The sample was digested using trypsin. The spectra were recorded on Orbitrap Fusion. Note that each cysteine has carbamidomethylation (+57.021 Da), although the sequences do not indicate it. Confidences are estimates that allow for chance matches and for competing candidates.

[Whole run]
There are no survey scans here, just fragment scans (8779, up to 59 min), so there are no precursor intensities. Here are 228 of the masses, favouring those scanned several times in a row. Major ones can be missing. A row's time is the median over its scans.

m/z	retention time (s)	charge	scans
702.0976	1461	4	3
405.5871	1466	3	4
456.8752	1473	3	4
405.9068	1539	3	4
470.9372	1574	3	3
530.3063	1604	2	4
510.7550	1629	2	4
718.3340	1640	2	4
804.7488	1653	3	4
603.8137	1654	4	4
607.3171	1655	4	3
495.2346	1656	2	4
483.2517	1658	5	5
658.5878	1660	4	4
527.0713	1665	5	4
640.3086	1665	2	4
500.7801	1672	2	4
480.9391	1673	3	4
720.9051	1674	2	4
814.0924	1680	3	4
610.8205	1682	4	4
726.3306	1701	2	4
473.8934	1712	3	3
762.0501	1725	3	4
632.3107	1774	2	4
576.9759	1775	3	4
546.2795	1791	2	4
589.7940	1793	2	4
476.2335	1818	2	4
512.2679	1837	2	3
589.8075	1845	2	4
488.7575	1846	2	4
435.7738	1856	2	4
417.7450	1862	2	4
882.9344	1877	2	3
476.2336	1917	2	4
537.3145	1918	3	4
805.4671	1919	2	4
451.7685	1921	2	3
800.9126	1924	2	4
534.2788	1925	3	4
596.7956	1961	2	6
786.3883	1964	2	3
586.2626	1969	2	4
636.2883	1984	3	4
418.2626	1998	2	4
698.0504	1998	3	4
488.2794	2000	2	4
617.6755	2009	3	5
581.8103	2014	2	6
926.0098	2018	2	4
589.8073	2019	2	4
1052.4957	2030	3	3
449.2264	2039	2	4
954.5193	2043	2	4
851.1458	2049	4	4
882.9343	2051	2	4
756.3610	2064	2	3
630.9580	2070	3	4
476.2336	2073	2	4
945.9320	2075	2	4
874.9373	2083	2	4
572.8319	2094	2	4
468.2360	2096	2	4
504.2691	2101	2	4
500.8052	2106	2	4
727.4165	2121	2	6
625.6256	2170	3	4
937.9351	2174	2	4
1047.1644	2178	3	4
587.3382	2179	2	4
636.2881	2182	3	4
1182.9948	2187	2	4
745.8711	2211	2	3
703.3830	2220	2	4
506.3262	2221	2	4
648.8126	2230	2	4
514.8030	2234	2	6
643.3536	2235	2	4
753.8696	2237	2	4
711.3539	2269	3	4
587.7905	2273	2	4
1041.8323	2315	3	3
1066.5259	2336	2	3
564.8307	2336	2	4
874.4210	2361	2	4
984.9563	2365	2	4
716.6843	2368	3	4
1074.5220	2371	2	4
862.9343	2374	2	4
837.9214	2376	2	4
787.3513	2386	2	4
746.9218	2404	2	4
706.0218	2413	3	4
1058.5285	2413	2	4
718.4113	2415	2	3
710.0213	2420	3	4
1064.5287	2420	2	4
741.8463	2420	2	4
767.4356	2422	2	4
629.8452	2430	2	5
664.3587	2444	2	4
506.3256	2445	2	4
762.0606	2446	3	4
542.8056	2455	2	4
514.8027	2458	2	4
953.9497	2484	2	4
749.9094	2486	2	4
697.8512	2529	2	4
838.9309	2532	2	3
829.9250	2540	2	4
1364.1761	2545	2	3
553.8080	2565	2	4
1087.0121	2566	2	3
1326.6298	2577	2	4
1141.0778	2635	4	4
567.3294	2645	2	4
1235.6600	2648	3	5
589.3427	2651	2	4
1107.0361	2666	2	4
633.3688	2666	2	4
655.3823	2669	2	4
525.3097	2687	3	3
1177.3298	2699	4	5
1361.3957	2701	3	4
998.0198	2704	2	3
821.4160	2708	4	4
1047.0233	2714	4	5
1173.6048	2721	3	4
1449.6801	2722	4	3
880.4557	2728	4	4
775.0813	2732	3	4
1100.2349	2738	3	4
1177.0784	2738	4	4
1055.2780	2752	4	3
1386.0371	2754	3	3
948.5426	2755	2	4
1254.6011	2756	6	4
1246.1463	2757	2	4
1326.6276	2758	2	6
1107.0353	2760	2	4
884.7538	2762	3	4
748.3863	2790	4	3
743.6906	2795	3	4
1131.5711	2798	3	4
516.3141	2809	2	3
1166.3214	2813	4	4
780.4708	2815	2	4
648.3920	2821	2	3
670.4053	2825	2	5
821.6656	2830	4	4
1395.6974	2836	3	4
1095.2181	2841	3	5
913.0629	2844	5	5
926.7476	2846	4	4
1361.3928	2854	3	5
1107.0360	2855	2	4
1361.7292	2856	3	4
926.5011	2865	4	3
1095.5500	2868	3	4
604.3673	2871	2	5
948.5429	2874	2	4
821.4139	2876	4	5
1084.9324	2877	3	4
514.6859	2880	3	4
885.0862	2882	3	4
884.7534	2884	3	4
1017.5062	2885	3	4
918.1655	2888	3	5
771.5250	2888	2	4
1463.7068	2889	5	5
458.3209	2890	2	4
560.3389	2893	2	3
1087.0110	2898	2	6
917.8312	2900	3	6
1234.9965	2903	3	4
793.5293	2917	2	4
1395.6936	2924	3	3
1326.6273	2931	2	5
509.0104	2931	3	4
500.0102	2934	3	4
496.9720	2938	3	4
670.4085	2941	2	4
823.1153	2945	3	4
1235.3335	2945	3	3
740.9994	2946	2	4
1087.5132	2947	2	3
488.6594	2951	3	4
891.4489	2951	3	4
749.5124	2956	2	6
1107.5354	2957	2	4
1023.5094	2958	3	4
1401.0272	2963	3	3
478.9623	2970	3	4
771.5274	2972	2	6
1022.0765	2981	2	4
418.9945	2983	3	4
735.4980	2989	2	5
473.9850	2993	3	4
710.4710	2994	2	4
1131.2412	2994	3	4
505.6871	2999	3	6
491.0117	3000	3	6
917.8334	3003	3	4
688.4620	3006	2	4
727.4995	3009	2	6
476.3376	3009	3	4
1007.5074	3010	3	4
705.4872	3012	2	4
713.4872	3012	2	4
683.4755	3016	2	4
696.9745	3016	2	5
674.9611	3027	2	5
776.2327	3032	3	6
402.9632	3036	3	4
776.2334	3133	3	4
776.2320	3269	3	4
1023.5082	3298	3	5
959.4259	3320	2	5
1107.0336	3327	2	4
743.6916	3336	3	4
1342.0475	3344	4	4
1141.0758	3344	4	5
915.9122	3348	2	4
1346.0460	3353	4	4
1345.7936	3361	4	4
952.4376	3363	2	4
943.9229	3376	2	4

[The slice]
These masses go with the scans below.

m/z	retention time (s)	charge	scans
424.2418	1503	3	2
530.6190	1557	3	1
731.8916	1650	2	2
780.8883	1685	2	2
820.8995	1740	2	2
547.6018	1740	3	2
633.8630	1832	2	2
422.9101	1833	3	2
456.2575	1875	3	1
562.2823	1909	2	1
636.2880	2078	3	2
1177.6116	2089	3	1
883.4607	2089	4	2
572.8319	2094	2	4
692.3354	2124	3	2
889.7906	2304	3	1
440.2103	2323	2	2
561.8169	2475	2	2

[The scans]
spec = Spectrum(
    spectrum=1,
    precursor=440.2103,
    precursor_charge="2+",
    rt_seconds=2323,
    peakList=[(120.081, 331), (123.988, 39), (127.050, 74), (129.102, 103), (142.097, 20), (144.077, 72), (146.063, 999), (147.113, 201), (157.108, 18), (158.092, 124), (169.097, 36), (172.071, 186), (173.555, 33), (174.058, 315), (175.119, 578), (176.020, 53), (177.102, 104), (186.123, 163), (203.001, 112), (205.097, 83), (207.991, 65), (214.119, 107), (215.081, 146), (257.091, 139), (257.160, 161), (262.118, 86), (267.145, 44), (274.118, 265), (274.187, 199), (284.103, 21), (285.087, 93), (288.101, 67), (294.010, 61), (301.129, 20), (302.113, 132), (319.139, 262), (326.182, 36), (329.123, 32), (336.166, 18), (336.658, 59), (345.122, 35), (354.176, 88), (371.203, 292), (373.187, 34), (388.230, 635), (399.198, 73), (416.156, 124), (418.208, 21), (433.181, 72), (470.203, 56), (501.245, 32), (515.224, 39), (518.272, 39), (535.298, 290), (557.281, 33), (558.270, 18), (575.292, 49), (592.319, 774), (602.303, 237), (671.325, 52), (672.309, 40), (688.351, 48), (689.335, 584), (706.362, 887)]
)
Peak labels: 175.12 = y(1); 274.19 = y(2); 388.23 = y(3); 535.30 = y(4); 592.32 = y(5); 706.36 = y(6); 174.06 = b(1); 288.10 = b(2); 345.12 = b(3); 157.11 = y(1)-H2O; 158.09 = y(1)-NH3; 257.16 = y(2)-NH3; 371.20 = y(3)-NH3; 518.27 = y(4)-NH3; 575.29 = y(5)-NH3; 689.34 = y(6)-NH3; 146.06 = a(1); 144.08 = NG-CO internal; 172.07 = NG internal; 177.10 = GF-CO internal; 186.12 = NV-CO internal; 205.10 = GF internal; 214.12 = NV internal; 262.12 = FN internal; 319.14 = NGF internal; 418.21 = GFNV internal; 433.18 = NGFN internal; 120.08 = Imm-F
Peptide call: (+42.01)-MNGFNVR
ID confidence: secure
Competing matches: -

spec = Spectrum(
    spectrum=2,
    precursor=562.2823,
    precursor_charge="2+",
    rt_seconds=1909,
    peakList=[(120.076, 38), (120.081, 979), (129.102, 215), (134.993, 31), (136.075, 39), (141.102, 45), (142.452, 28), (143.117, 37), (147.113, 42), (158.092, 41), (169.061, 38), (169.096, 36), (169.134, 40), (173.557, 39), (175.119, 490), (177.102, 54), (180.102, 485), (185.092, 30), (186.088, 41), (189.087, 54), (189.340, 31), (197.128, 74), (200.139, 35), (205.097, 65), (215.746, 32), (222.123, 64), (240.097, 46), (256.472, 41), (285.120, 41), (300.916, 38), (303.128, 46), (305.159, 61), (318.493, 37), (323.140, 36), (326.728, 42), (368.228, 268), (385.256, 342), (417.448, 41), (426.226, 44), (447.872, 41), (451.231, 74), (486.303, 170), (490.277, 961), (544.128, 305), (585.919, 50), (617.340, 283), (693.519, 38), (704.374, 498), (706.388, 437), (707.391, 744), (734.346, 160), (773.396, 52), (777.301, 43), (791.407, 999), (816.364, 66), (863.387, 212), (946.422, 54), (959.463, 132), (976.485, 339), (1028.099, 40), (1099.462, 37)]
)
Peak labels: 175.12 = y(1); 385.26 = y(3); 486.30 = y(4); 617.34 = y(5); 704.37 = y(6); 791.41 = y(7); 976.49 = y(9); 205.10 = b(2); 158.09 = y(1)-NH3; 368.23 = y(3)-NH3; 773.40 = y(7)-H2O; 451.23 = y(8)-H2O++; 959.46 = y(9)-NH3; 177.10 = a(2); 305.16 = a(3); 186.09 = GQ internal; 285.12 = QSS-H2O internal; 303.13 = QSS internal; 120.08 = Imm-F
Peptide call: FGQSSMTPLR
ID confidence: secure
Competing matches: -

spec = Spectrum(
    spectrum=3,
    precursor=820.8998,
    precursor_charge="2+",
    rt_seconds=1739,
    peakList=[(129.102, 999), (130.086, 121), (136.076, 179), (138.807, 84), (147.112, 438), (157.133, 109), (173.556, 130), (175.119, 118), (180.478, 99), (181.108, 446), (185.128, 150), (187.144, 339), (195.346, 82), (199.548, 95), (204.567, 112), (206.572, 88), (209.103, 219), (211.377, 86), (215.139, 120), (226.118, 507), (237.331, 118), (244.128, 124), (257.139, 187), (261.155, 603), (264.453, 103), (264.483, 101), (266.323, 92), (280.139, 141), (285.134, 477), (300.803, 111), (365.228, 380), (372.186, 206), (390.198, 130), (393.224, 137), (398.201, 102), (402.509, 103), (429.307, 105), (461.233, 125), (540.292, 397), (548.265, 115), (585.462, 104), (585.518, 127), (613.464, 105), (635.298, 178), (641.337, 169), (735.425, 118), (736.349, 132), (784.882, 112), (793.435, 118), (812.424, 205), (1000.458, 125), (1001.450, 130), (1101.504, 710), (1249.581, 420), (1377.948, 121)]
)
Peak labels: 147.11 = y(1); 261.16 = y(2); 390.20 = y(3); 461.23 = y(4); 548.27 = y(5); 635.30 = y(6); 736.35 = y(7); 1000.46 = y(9); 1101.50 = y(10); 185.13 = b(2); 393.22 = b(4); 540.29 = b(5); 641.34 = b(6); 129.10 = y(1)-H2O; 130.09 = y(1)-NH3; 244.13 = y(2)-NH3; 372.19 = y(3)-H2O; 157.13 = a(2); 365.23 = a(4); 280.14 = AAH internal; 136.08 = Imm-Y
Peptide call: LAAHFTTYTSSAENK
ID confidence: secure
Competing matches: -

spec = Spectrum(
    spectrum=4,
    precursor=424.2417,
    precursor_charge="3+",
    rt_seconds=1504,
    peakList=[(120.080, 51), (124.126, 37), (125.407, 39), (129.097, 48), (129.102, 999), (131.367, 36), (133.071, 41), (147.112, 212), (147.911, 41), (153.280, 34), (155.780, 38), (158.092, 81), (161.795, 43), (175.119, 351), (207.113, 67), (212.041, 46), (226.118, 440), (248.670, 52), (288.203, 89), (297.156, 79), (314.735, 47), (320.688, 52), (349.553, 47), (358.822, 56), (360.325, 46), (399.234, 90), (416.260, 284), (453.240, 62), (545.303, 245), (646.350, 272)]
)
Peak labels: 175.12 = y(1); 288.20 = y(2); 416.26 = y(3); 545.30 = y(4); 646.35 = y(5); 158.09 = y(1)-NH3; 399.23 = y(3)-NH3; 297.16 = PQA internal
Peptide call: VKPQATTEQLR
ID confidence: probable
Competing matches: -

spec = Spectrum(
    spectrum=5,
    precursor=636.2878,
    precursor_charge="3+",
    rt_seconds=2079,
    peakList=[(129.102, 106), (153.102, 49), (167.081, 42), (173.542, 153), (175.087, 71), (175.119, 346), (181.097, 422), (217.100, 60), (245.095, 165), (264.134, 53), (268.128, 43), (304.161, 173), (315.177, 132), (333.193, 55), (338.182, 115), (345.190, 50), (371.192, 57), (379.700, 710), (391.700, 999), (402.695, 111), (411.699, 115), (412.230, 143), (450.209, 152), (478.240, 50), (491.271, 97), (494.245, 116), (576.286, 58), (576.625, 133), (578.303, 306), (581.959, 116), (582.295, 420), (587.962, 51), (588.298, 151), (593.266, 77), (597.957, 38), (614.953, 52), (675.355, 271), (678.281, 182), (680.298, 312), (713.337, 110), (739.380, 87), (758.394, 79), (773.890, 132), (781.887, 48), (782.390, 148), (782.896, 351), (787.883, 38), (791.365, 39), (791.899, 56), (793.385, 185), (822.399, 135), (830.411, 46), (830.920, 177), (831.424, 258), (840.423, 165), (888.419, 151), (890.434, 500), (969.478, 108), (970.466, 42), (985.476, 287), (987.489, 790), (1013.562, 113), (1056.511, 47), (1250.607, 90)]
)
Peak labels: nothing assigned
Peptide call: unidentified

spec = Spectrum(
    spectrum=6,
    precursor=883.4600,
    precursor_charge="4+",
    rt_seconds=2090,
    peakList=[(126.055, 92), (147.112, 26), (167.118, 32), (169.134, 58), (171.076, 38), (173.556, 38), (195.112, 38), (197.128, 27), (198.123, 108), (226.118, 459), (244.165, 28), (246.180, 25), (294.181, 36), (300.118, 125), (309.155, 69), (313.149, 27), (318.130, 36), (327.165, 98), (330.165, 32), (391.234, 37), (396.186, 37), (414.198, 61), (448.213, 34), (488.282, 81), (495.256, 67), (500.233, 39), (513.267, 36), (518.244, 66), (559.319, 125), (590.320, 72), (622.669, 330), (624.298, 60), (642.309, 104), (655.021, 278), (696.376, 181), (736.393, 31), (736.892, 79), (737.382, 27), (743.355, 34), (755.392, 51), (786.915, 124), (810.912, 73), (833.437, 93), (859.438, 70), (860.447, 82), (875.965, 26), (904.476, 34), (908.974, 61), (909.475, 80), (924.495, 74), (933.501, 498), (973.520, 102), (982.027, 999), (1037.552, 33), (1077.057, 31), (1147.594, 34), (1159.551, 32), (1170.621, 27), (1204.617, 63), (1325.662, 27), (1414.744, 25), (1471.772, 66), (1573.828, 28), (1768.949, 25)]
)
Peak labels: 147.11 = y(1); 246.18 = y(2); 488.28 = y(4); 559.32 = y(5); 696.38 = y(6); 833.44 = y(7); 904.48 = y(8); 1147.59 = y(11); 1204.62 = y(12); 1414.74 = y(14); 1471.77 = y(15); 736.39 = y(15)++; 786.92 = y(16)++; 1768.95 = y(18); 590.32 = y(18)+++; 933.50 = y(19)++; 622.67 = y(19)+++; 982.03 = y(20)++; 655.02 = y(20)+++; 318.13 = b(3); 518.24 = b(5); 743.36 = b(7); 1159.55 = b(11); 875.97 = y(18)-H2O++; 924.50 = y(19)-H2O++; 973.52 = y(20)-NH3++; 1037.55 = y(21)-NH3++; 171.08 = b(2)-H2O; 300.12 = b(3)-H2O; 500.23 = b(5)-H2O; 1325.66 = b(13)-H2O; 167.12 = PP-CO internal; 169.13 = PV-CO internal; 195.11 = PP internal; 197.13 = PV internal; 198.12 = PQ-CO internal; 226.12 = PQ internal; 294.18 = PPV internal; 309.16 = PQT-H2O internal; 313.15 = SPQ internal; 327.17 = PQT internal; 330.17 = SEL internal; 391.23 = PPPV internal; 414.20 = SPQT internal; 513.27 = PQTSV internal; 642.31 = PQTSVE internal
Peptide call: TSELSPQTSVELAPQPPPVTGPIGSGVAHHANQVK
ID confidence: secure
Competing matches: -

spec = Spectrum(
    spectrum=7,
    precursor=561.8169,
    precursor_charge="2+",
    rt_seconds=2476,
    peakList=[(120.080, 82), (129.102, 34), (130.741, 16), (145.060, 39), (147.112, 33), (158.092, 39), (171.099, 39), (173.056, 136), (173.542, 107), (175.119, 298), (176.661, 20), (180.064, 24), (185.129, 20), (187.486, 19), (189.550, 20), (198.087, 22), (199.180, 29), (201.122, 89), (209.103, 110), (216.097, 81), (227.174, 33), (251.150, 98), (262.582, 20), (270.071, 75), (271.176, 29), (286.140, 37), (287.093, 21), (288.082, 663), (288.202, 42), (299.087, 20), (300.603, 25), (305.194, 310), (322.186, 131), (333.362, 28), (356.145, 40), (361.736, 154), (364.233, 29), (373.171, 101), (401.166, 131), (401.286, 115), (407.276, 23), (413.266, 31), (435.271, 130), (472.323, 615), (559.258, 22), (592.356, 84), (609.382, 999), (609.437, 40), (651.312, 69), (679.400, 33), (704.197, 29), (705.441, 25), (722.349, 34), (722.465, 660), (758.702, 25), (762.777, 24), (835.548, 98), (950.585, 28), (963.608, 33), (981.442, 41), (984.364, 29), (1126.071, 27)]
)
Peak labels: 175.12 = y(1); 288.20 = y(2); 401.29 = y(3); 472.32 = y(4); 609.38 = y(5); 305.19 = y(5)++; 722.47 = y(6); 361.74 = y(6)++; 835.55 = y(7); 173.06 = b(2); 288.08 = b(3); 401.17 = b(4); 651.31 = b(6); 722.35 = b(7); 158.09 = y(1)-NH3; 271.18 = y(2)-NH3; 592.36 = y(5)-NH3; 705.44 = y(6)-NH3; 270.07 = b(3)-H2O; 145.06 = a(2); 373.17 = a(4); 185.13 = AL internal; 199.18 = IL-CO internal; 209.10 = HA internal; 227.17 = IL internal; 251.15 = LH internal; 286.14 = GDI internal; 322.19 = LHA internal; 364.23 = ILH internal; 435.27 = ILHA internal
Peptide call: DGDILHALLR
ID confidence: secure
Competing matches: -

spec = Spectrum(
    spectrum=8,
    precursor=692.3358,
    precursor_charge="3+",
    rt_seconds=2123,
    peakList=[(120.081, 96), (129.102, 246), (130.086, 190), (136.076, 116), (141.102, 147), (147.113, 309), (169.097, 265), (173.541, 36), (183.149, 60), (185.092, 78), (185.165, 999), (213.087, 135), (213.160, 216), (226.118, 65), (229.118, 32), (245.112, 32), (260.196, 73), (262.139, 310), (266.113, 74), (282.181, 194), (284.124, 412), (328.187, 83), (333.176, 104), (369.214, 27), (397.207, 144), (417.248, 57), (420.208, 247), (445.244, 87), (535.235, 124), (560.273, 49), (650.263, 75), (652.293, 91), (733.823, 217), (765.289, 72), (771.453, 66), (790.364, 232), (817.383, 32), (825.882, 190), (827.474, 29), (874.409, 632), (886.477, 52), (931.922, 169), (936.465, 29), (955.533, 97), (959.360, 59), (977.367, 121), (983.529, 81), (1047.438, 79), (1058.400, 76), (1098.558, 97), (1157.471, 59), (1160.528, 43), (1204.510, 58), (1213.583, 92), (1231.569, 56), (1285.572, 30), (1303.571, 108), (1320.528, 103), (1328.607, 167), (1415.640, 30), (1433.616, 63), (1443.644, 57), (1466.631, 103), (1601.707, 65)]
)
Peak labels: 147.11 = y(1); 262.14 = y(2); 333.18 = y(3); 420.21 = y(4); 535.24 = y(5); 650.26 = y(6); 765.29 = y(7); 977.37 = y(9); 1204.51 = y(11); 1303.57 = y(12); 652.29 = y(12)++; 1466.63 = y(13); 733.82 = y(13)++; 790.36 = y(14)++; 825.88 = y(15)++; 874.41 = y(16)++; 931.92 = y(17)++; 213.16 = b(2); 328.19 = b(3); 129.10 = y(1)-H2O; 130.09 = y(1)-NH3; 245.11 = y(2)-NH3; 959.36 = y(9)-H2O; 1285.57 = y(12)-H2O; 185.17 = a(2); 141.10 = PA-CO internal; 169.10 = PA internal; 185.09 = DP-CO internal; 213.09 = DP internal; 229.12 = ID internal; 282.18 = PAL internal; 284.12 = DPA internal; 397.21 = IDPA internal; 445.24 = PALY internal; 136.08 = Imm-Y
Peptide call: VIDPALYVARPDDDDSADK
ID confidence: secure
Competing matches: -

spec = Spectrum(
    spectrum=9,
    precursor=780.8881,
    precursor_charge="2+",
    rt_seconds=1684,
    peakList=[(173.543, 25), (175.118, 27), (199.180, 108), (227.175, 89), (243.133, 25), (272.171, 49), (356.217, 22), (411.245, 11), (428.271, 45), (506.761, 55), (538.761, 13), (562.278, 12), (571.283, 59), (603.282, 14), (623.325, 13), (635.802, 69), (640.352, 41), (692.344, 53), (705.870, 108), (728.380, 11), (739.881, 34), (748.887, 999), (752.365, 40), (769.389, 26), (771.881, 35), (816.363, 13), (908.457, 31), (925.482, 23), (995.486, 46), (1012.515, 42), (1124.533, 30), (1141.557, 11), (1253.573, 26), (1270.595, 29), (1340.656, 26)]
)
Peak labels: 175.12 = y(1); 272.17 = y(2); 428.27 = y(3); 538.76 = y(9)++; 603.28 = y(10)++; 227.18 = b(2); 356.22 = b(3); 728.38 = b(7); 411.25 = y(3)-NH3; 640.35 = y(5)-CH4SO; 769.39 = y(6)-CH4SO; 816.36 = y(6)-NH3; 925.48 = y(8)-CH4SO; 1012.52 = y(9)-CH4SO; 506.76 = y(9)-CH4SO++; 1141.56 = y(10)-CH4SO; 571.28 = y(10)-CH4SO++; 1270.60 = y(11)-CH4SO; 199.18 = a(2); 748.89 = prec-CH4SO++; 771.88 = prec-H2O++
Peptide call: LLEESGVEM(+15.99)ERPR
ID confidence: secure
Competing matches: -

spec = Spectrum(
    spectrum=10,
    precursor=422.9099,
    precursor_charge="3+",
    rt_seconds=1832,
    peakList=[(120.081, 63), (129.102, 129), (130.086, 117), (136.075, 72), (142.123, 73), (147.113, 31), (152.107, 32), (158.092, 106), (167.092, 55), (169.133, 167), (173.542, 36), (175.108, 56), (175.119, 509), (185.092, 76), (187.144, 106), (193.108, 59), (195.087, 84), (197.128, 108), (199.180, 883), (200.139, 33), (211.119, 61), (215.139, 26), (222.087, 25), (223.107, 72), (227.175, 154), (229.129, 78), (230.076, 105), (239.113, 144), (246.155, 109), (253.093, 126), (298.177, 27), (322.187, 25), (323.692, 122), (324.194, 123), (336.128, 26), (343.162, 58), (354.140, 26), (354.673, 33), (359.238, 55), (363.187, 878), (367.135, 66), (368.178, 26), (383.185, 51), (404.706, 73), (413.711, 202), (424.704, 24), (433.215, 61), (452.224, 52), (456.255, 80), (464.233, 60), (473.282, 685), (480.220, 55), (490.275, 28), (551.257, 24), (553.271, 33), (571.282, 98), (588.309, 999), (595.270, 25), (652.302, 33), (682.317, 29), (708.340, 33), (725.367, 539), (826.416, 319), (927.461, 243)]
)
Peak labels: 175.12 = y(1); 246.16 = y(2); 359.24 = y(3); 473.28 = y(4); 588.31 = y(5); 725.37 = y(6); 363.19 = y(6)++; 826.42 = y(7); 413.71 = y(7)++; 927.46 = y(8); 464.23 = y(8)++; 227.18 = b(2); 158.09 = y(1)-NH3; 229.13 = y(2)-NH3; 456.26 = y(4)-NH3; 571.28 = y(5)-NH3; 708.34 = y(6)-NH3; 354.67 = y(6)-NH3++; 404.71 = y(7)-H2O++; 199.18 = a(2); 187.14 = LT-CO internal; 197.13 = LT-H2O internal; 211.12 = TH-CO internal; 215.14 = LT internal; 230.08 = DN internal; 239.11 = TH internal; 253.09 = HD internal; 336.13 = THD-H2O internal; 343.16 = DNI internal; 354.14 = THD internal; 367.14 = HDN internal; 480.22 = HDNI internal
Peptide call: LLLTTHDNIAR
ID confidence: secure
Competing matches: -

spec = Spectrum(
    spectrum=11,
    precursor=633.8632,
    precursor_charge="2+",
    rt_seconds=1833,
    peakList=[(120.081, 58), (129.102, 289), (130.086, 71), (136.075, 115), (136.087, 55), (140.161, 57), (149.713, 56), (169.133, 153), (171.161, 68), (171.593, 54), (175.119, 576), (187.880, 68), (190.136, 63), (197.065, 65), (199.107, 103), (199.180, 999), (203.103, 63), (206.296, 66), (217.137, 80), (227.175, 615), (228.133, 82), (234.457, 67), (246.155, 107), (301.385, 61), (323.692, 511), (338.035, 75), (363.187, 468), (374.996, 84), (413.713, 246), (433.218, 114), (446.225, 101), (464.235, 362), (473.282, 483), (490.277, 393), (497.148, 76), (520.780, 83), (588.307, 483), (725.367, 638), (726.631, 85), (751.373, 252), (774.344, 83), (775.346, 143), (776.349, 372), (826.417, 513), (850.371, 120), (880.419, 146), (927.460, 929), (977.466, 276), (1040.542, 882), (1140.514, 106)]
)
The same neutral mass as scan 10, at another charge and at about the same time. Recurring here: scan 10's y(4), y(5), y(6), y(6)++, y(7), y(7)++, y(8) and y(8)++.
Peak labels: 175.12 = y(1); 246.16 = y(2); 473.28 = y(4); 588.31 = y(5); 725.37 = y(6); 363.19 = y(6)++; 826.42 = y(7); 413.71 = y(7)++; 927.46 = y(8); 464.24 = y(8)++; 1040.54 = y(9); 520.78 = y(9)++; 227.18 = b(2); 446.23 = b(8)-NH3++; 199.18 = a(2); 203.10 = TT internal; 228.13 = NI internal
Peptide call: LLLTTHDNIAR
ID confidence: secure
Competing matches: -

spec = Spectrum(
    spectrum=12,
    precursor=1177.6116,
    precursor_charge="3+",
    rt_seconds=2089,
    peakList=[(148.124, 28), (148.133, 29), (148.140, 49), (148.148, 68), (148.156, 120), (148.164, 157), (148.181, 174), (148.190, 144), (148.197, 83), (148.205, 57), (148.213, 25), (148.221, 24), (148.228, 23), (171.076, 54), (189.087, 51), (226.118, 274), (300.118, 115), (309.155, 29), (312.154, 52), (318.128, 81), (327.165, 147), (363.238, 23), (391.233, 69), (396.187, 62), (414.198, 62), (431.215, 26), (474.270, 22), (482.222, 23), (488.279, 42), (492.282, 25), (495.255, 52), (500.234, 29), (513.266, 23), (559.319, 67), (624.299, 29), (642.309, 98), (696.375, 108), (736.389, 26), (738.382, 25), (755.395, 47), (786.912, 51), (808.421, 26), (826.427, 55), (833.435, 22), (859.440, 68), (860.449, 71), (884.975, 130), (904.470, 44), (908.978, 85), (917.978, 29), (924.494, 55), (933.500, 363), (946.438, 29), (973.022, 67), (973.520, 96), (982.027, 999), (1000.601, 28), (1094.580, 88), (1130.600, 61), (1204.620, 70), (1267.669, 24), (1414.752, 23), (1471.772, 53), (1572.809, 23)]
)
Same neutral mass as scan 6, at another charge and at about the same time. The peaks in common include that scan's y(8), y(12), y(14), y(15), y(15)++, y(16)++, y(19)++ and y(20)++.
Peak labels: 488.28 = y(4); 559.32 = y(5); 696.38 = y(6); 833.44 = y(7); 904.47 = y(8); 1204.62 = y(12); 1414.75 = y(14); 1471.77 = y(15); 736.39 = y(15)++; 1572.81 = y(16); 786.91 = y(16)++; 884.98 = y(18)++; 933.50 = y(19)++; 982.03 = y(20)++; 1094.58 = y(22)++; 189.09 = b(2); 318.13 = b(3); 431.22 = b(4); 924.49 = y(19)-H2O++; 973.02 = y(20)-H2O++; 973.52 = y(20)-NH3++; 171.08 = b(2)-H2O; 300.12 = b(3)-H2O; 500.23 = b(5)-H2O; 226.12 = PQ internal; 309.16 = PQT-H2O internal; 327.17 = PQT internal; 391.23 = PPPV internal; 414.20 = SPQT internal; 492.28 = PPPVT internal; 513.27 = PQTSV internal; 642.31 = PQTSVE internal
Peptide call: TSELSPQTSVELAPQPPPVTGPIGSGVAHHANQVK
ID confidence: probable
Competing matches: -

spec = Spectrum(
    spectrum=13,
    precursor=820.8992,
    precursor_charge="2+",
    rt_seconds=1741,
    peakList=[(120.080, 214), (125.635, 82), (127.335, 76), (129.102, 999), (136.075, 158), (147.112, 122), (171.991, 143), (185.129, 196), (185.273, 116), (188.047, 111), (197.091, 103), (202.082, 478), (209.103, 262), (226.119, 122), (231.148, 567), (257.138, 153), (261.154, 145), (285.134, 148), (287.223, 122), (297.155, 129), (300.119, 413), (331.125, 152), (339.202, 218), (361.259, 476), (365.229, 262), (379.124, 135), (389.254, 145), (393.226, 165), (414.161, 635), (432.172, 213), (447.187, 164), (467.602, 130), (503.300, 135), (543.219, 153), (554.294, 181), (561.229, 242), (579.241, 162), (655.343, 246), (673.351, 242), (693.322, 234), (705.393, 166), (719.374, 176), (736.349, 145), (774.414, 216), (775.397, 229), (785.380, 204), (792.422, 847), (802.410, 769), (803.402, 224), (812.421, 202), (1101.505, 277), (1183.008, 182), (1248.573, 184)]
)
The same precursor as scan 3 and at about the same time. The peaks in common include scan 3's b(2), b(4), y(1), y(2), y(7) and y(10).
Peak labels: 147.11 = y(1); 261.15 = y(2); 736.35 = y(7); 1101.51 = y(10); 1248.57 = y(11); 693.32 = y(12)++; 185.13 = b(2); 393.23 = b(4); 129.10 = y(1)-H2O; 365.23 = a(4); 120.08 = Imm-F; 136.08 = Imm-Y
Peptide call: LAAHFTTYTSSAENK
ID confidence: probable
Competing matches: -

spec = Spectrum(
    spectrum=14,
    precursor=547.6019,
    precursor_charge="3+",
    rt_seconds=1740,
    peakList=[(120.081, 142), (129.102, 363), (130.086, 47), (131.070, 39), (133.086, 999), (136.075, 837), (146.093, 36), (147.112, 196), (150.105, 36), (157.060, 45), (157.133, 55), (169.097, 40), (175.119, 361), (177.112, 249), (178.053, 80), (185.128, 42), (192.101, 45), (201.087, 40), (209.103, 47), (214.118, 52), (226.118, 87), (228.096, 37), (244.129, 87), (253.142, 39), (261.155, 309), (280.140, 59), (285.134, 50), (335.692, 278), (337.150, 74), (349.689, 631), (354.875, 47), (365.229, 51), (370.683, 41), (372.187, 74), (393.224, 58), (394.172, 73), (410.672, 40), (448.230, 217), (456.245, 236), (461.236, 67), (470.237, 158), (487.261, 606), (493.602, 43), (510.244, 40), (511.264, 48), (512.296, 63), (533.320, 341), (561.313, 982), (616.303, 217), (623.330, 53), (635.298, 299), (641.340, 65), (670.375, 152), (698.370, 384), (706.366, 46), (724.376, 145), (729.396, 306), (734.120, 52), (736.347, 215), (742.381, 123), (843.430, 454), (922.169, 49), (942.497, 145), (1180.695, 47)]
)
The same neutral mass as scan 13, in a different charge state and at about the same time. Recurring here: scan 13's b(2), b(4), y(1), y(2) and y(7).
Peak labels: 147.11 = y(1); 261.16 = y(2); 461.24 = y(4); 635.30 = y(6); 736.35 = y(7); 185.13 = b(2); 393.22 = b(4); 641.34 = b(6); 742.38 = b(7); 129.10 = y(1)-H2O; 130.09 = y(1)-NH3; 244.13 = y(2)-NH3; 372.19 = y(3)-H2O; 623.33 = b(6)-H2O; 724.38 = b(7)-H2O; 157.13 = a(2); 365.23 = a(4); 280.14 = AAH internal; 120.08 = Imm-F; 136.08 = Imm-Y
Peptide call: LAAHFTTYTSSAENK
ID confidence: secure
Competing matches: -

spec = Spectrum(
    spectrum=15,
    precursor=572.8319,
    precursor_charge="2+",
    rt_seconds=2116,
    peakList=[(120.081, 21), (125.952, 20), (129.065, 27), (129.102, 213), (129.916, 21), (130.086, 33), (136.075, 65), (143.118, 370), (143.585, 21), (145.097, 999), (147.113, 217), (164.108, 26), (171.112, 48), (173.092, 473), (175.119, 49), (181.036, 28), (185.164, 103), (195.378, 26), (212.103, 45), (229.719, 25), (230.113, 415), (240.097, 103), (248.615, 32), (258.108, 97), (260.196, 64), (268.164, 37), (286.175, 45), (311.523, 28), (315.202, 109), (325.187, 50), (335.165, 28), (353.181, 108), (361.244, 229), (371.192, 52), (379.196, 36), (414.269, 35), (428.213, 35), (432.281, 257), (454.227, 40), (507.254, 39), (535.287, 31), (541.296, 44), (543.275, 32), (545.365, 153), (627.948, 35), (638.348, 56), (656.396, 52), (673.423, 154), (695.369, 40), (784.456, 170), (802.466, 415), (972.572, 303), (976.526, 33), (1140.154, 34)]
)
Peak labels: 147.11 = y(1); 260.20 = y(2); 361.24 = y(3); 432.28 = y(4); 545.37 = y(5); 673.42 = y(6); 802.47 = y(7); 972.57 = y(9); 173.09 = b(2); 230.11 = b(3); 129.10 = y(1)-H2O; 130.09 = y(1)-NH3; 414.27 = y(4)-H2O; 656.40 = y(6)-NH3; 784.46 = y(7)-H2O; 212.10 = b(3)-H2O; 325.19 = b(4)-H2O; 454.23 = b(5)-H2O; 695.37 = b(7)-H2O; 145.10 = a(2); 129.07 = AG internal; 143.12 = GI-CO internal; 171.11 = GI internal; 240.10 = EQ-H2O internal; 258.11 = EQ internal; 268.16 = LAT-H2O internal; 286.18 = LAT internal; 353.18 = IEQ-H2O internal; 371.19 = IEQ internal; 428.21 = GIEQ internal
Peptide call: TAGIEQLATIK
ID confidence: secure
Competing matches: -

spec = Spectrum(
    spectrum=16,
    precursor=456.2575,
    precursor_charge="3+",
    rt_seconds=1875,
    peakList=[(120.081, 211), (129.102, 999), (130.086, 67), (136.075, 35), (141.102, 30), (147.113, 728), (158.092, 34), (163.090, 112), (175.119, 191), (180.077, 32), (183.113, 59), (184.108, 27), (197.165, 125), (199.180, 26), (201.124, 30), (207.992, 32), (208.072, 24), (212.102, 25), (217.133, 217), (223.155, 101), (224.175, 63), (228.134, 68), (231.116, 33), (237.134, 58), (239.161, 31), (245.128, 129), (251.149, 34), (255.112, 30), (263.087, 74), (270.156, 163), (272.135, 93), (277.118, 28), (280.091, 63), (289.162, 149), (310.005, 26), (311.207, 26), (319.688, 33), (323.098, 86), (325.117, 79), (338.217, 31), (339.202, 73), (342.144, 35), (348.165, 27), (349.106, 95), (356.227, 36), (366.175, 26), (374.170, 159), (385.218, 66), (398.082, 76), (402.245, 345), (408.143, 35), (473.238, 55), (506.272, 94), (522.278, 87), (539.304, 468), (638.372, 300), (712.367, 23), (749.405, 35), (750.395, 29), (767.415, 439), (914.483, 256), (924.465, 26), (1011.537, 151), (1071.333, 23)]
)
Peak labels: 175.12 = y(1); 289.16 = y(2); 402.25 = y(3); 539.30 = y(4); 270.16 = y(4)++; 638.37 = y(5); 319.69 = y(5)++; 767.42 = y(6); 914.48 = y(7); 1011.54 = y(8); 506.27 = y(8)++; 356.23 = b(3); 158.09 = y(1)-NH3; 272.14 = y(2)-NH3; 385.22 = y(3)-NH3; 522.28 = y(4)-NH3; 749.41 = y(6)-H2O; 750.40 = y(6)-NH3; 224.18 = b(2)-H2O; 338.22 = b(3)-H2O; 339.20 = b(3)-NH3; 712.37 = b(6)-NH3; 184.11 = NP-CO internal; 212.10 = NP internal; 217.13 = PF-CO internal; 223.16 = HI-CO internal; 228.13 = LN internal; 237.13 = VH internal; 245.13 = PF internal; 251.15 = HI internal; 277.12 = FE internal; 348.17 = EVH-H2O internal; 366.18 = EVH internal; 374.17 = PFE internal; 473.24 = PFEV internal; 120.08 = Imm-F
Peptide call: KLNPFEVHINR
ID confidence: secure
Competing matches: -

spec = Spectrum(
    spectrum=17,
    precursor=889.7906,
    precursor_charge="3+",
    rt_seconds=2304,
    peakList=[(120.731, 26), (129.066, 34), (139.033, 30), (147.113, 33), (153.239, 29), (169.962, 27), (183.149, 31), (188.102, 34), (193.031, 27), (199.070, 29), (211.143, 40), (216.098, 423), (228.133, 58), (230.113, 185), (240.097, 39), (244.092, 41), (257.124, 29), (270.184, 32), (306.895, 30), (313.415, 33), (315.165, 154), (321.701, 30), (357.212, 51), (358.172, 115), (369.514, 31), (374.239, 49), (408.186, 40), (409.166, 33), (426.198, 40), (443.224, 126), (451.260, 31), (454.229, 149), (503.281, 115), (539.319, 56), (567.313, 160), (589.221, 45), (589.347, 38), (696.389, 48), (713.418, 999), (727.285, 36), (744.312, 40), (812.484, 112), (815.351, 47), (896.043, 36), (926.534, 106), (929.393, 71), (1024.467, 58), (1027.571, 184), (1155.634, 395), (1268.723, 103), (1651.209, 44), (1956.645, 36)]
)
Peak labels: 147.11 = y(1); 374.24 = y(3); 503.28 = y(4); 713.42 = y(6); 357.21 = y(6)++; 812.48 = y(7); 926.53 = y(8); 1027.57 = y(9); 1155.63 = y(11); 1268.72 = y(12); 216.10 = b(2); 315.17 = b(3); 443.22 = b(4); 744.31 = b(7); 815.35 = b(8); 929.39 = b(10); 696.39 = y(6)-NH3; 199.07 = b(2)-NH3; 426.20 = b(4)-NH3; 727.29 = b(7)-NH3; 1024.47 = b(11)-H2O; 188.10 = a(2); 129.07 = AG internal; 183.15 = PI-CO internal; 211.14 = PI internal; 228.13 = VQ internal; 230.11 = TQ internal; 244.09 = QD internal; 257.12 = QQ internal; 358.17 = TQQ internal; 454.23 = PIEN internal; 567.31 = PIENI internal
Peptide call: TNVQDGEAGGITQQIGATNVPIENIK
ID confidence: secure
Competing matches: -

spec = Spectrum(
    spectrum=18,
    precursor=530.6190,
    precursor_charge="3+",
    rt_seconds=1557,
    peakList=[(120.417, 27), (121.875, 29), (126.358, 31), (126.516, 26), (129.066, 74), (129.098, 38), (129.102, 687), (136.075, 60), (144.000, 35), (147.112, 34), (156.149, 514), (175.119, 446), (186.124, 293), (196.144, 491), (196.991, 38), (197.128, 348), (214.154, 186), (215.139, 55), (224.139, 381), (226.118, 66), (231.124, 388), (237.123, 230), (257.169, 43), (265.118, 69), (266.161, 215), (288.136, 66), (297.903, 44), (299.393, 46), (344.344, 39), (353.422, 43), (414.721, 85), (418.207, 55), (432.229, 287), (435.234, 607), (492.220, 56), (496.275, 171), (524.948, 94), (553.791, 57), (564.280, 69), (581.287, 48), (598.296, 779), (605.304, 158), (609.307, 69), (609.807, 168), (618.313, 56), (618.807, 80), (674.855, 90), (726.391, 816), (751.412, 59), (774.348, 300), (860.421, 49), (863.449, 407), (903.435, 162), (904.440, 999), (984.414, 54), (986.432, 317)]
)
Peak labels: 175.12 = y(1); 435.23 = y(3); 598.30 = y(4); 726.39 = y(5); 863.45 = y(6); 432.23 = y(6)++; 496.28 = y(7)++; 553.79 = y(8)++; 618.31 = y(9)++; 674.86 = y(10)++; 418.21 = y(3)-NH3; 609.31 = y(9)-H2O++; 224.14 = b(2)-H2O; 581.29 = b(5)-H2O; 214.15 = a(2); 524.95 = prec-NH3+++; 266.16 = KH internal; 136.08 = Imm-Y
Peptide call: QLIEDKHKYPYR
ID confidence: secure
Competing matches: -

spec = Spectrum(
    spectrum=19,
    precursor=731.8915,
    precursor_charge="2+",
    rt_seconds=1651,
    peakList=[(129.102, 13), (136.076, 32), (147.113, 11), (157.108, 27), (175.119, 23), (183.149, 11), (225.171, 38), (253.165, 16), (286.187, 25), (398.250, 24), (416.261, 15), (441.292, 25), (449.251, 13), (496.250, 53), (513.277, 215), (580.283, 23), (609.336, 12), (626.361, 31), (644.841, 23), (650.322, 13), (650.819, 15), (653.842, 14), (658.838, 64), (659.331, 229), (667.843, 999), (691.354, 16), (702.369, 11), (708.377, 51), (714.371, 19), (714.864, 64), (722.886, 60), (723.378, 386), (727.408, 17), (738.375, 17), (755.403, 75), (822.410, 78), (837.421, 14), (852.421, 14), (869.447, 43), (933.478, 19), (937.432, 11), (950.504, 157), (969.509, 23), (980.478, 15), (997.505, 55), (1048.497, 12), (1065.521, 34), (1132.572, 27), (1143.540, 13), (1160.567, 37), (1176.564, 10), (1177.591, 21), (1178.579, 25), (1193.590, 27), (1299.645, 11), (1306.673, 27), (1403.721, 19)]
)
Peak labels: 147.11 = y(1); 708.38 = y(5); 837.42 = y(6); 950.50 = y(7); 1065.52 = y(8); 1193.59 = y(9); 1306.67 = y(10); 653.84 = y(10)++; 398.25 = b(3); 513.28 = b(4); 626.36 = b(5); 755.40 = b(6); 869.45 = b(7); 997.51 = b(8); 1160.57 = b(9); 658.84 = b(10)++; 129.10 = y(1)-H2O; 286.19 = y(2)-NH3; 449.25 = y(3)-NH3; 691.35 = y(5)-NH3; 933.48 = y(7)-NH3; 1048.50 = y(8)-NH3; 1176.56 = y(9)-NH3; 644.84 = y(10)-H2O++; 253.17 = b(2)-NH3; 496.25 = b(4)-NH3; 609.34 = b(5)-NH3; 738.38 = b(6)-NH3; 852.42 = b(7)-NH3; 980.48 = b(8)-NH3; 1143.54 = b(9)-NH3; 1299.65 = b(10)-NH3; 650.32 = b(10)-NH3++; 727.41 = a(6); 969.51 = a(8); 1132.57 = a(9); 722.89 = prec-H2O++; 723.38 = prec-NH3++; 136.08 = Imm-Y; 650.82 = b(10)-NH3++ M+1
Peptide call: RLQDLENQYRK
ID confidence: secure
Competing matches: -

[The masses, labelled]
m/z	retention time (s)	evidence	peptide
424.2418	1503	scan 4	VKPQATTEQLR
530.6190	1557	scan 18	QLIEDKHKYPYR
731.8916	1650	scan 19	RLQDLENQYRK
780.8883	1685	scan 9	LLEESGVEM(+15.99)ERPR
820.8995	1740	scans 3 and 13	LAAHFTTYTSSAENK
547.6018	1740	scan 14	LAAHFTTYTSSAENK
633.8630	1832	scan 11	LLLTTHDNIAR
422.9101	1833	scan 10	LLLTTHDNIAR
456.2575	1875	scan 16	KLNPFEVHINR
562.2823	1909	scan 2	FGQSSMTPLR
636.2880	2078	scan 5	no label
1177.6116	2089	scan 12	TSELSPQTSVELAPQPPPVTGPIGSGVAHHANQVK
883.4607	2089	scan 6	TSELSPQTSVELAPQPPPVTGPIGSGVAHHANQVK
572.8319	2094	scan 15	TAGIEQLATIK
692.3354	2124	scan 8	VIDPALYVARPDDDDSADK
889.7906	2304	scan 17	TNVQDGEAGGITQQIGATNVPIENIK
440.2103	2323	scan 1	(+42.01)-MNGFNVR
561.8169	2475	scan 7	DGDILHALLR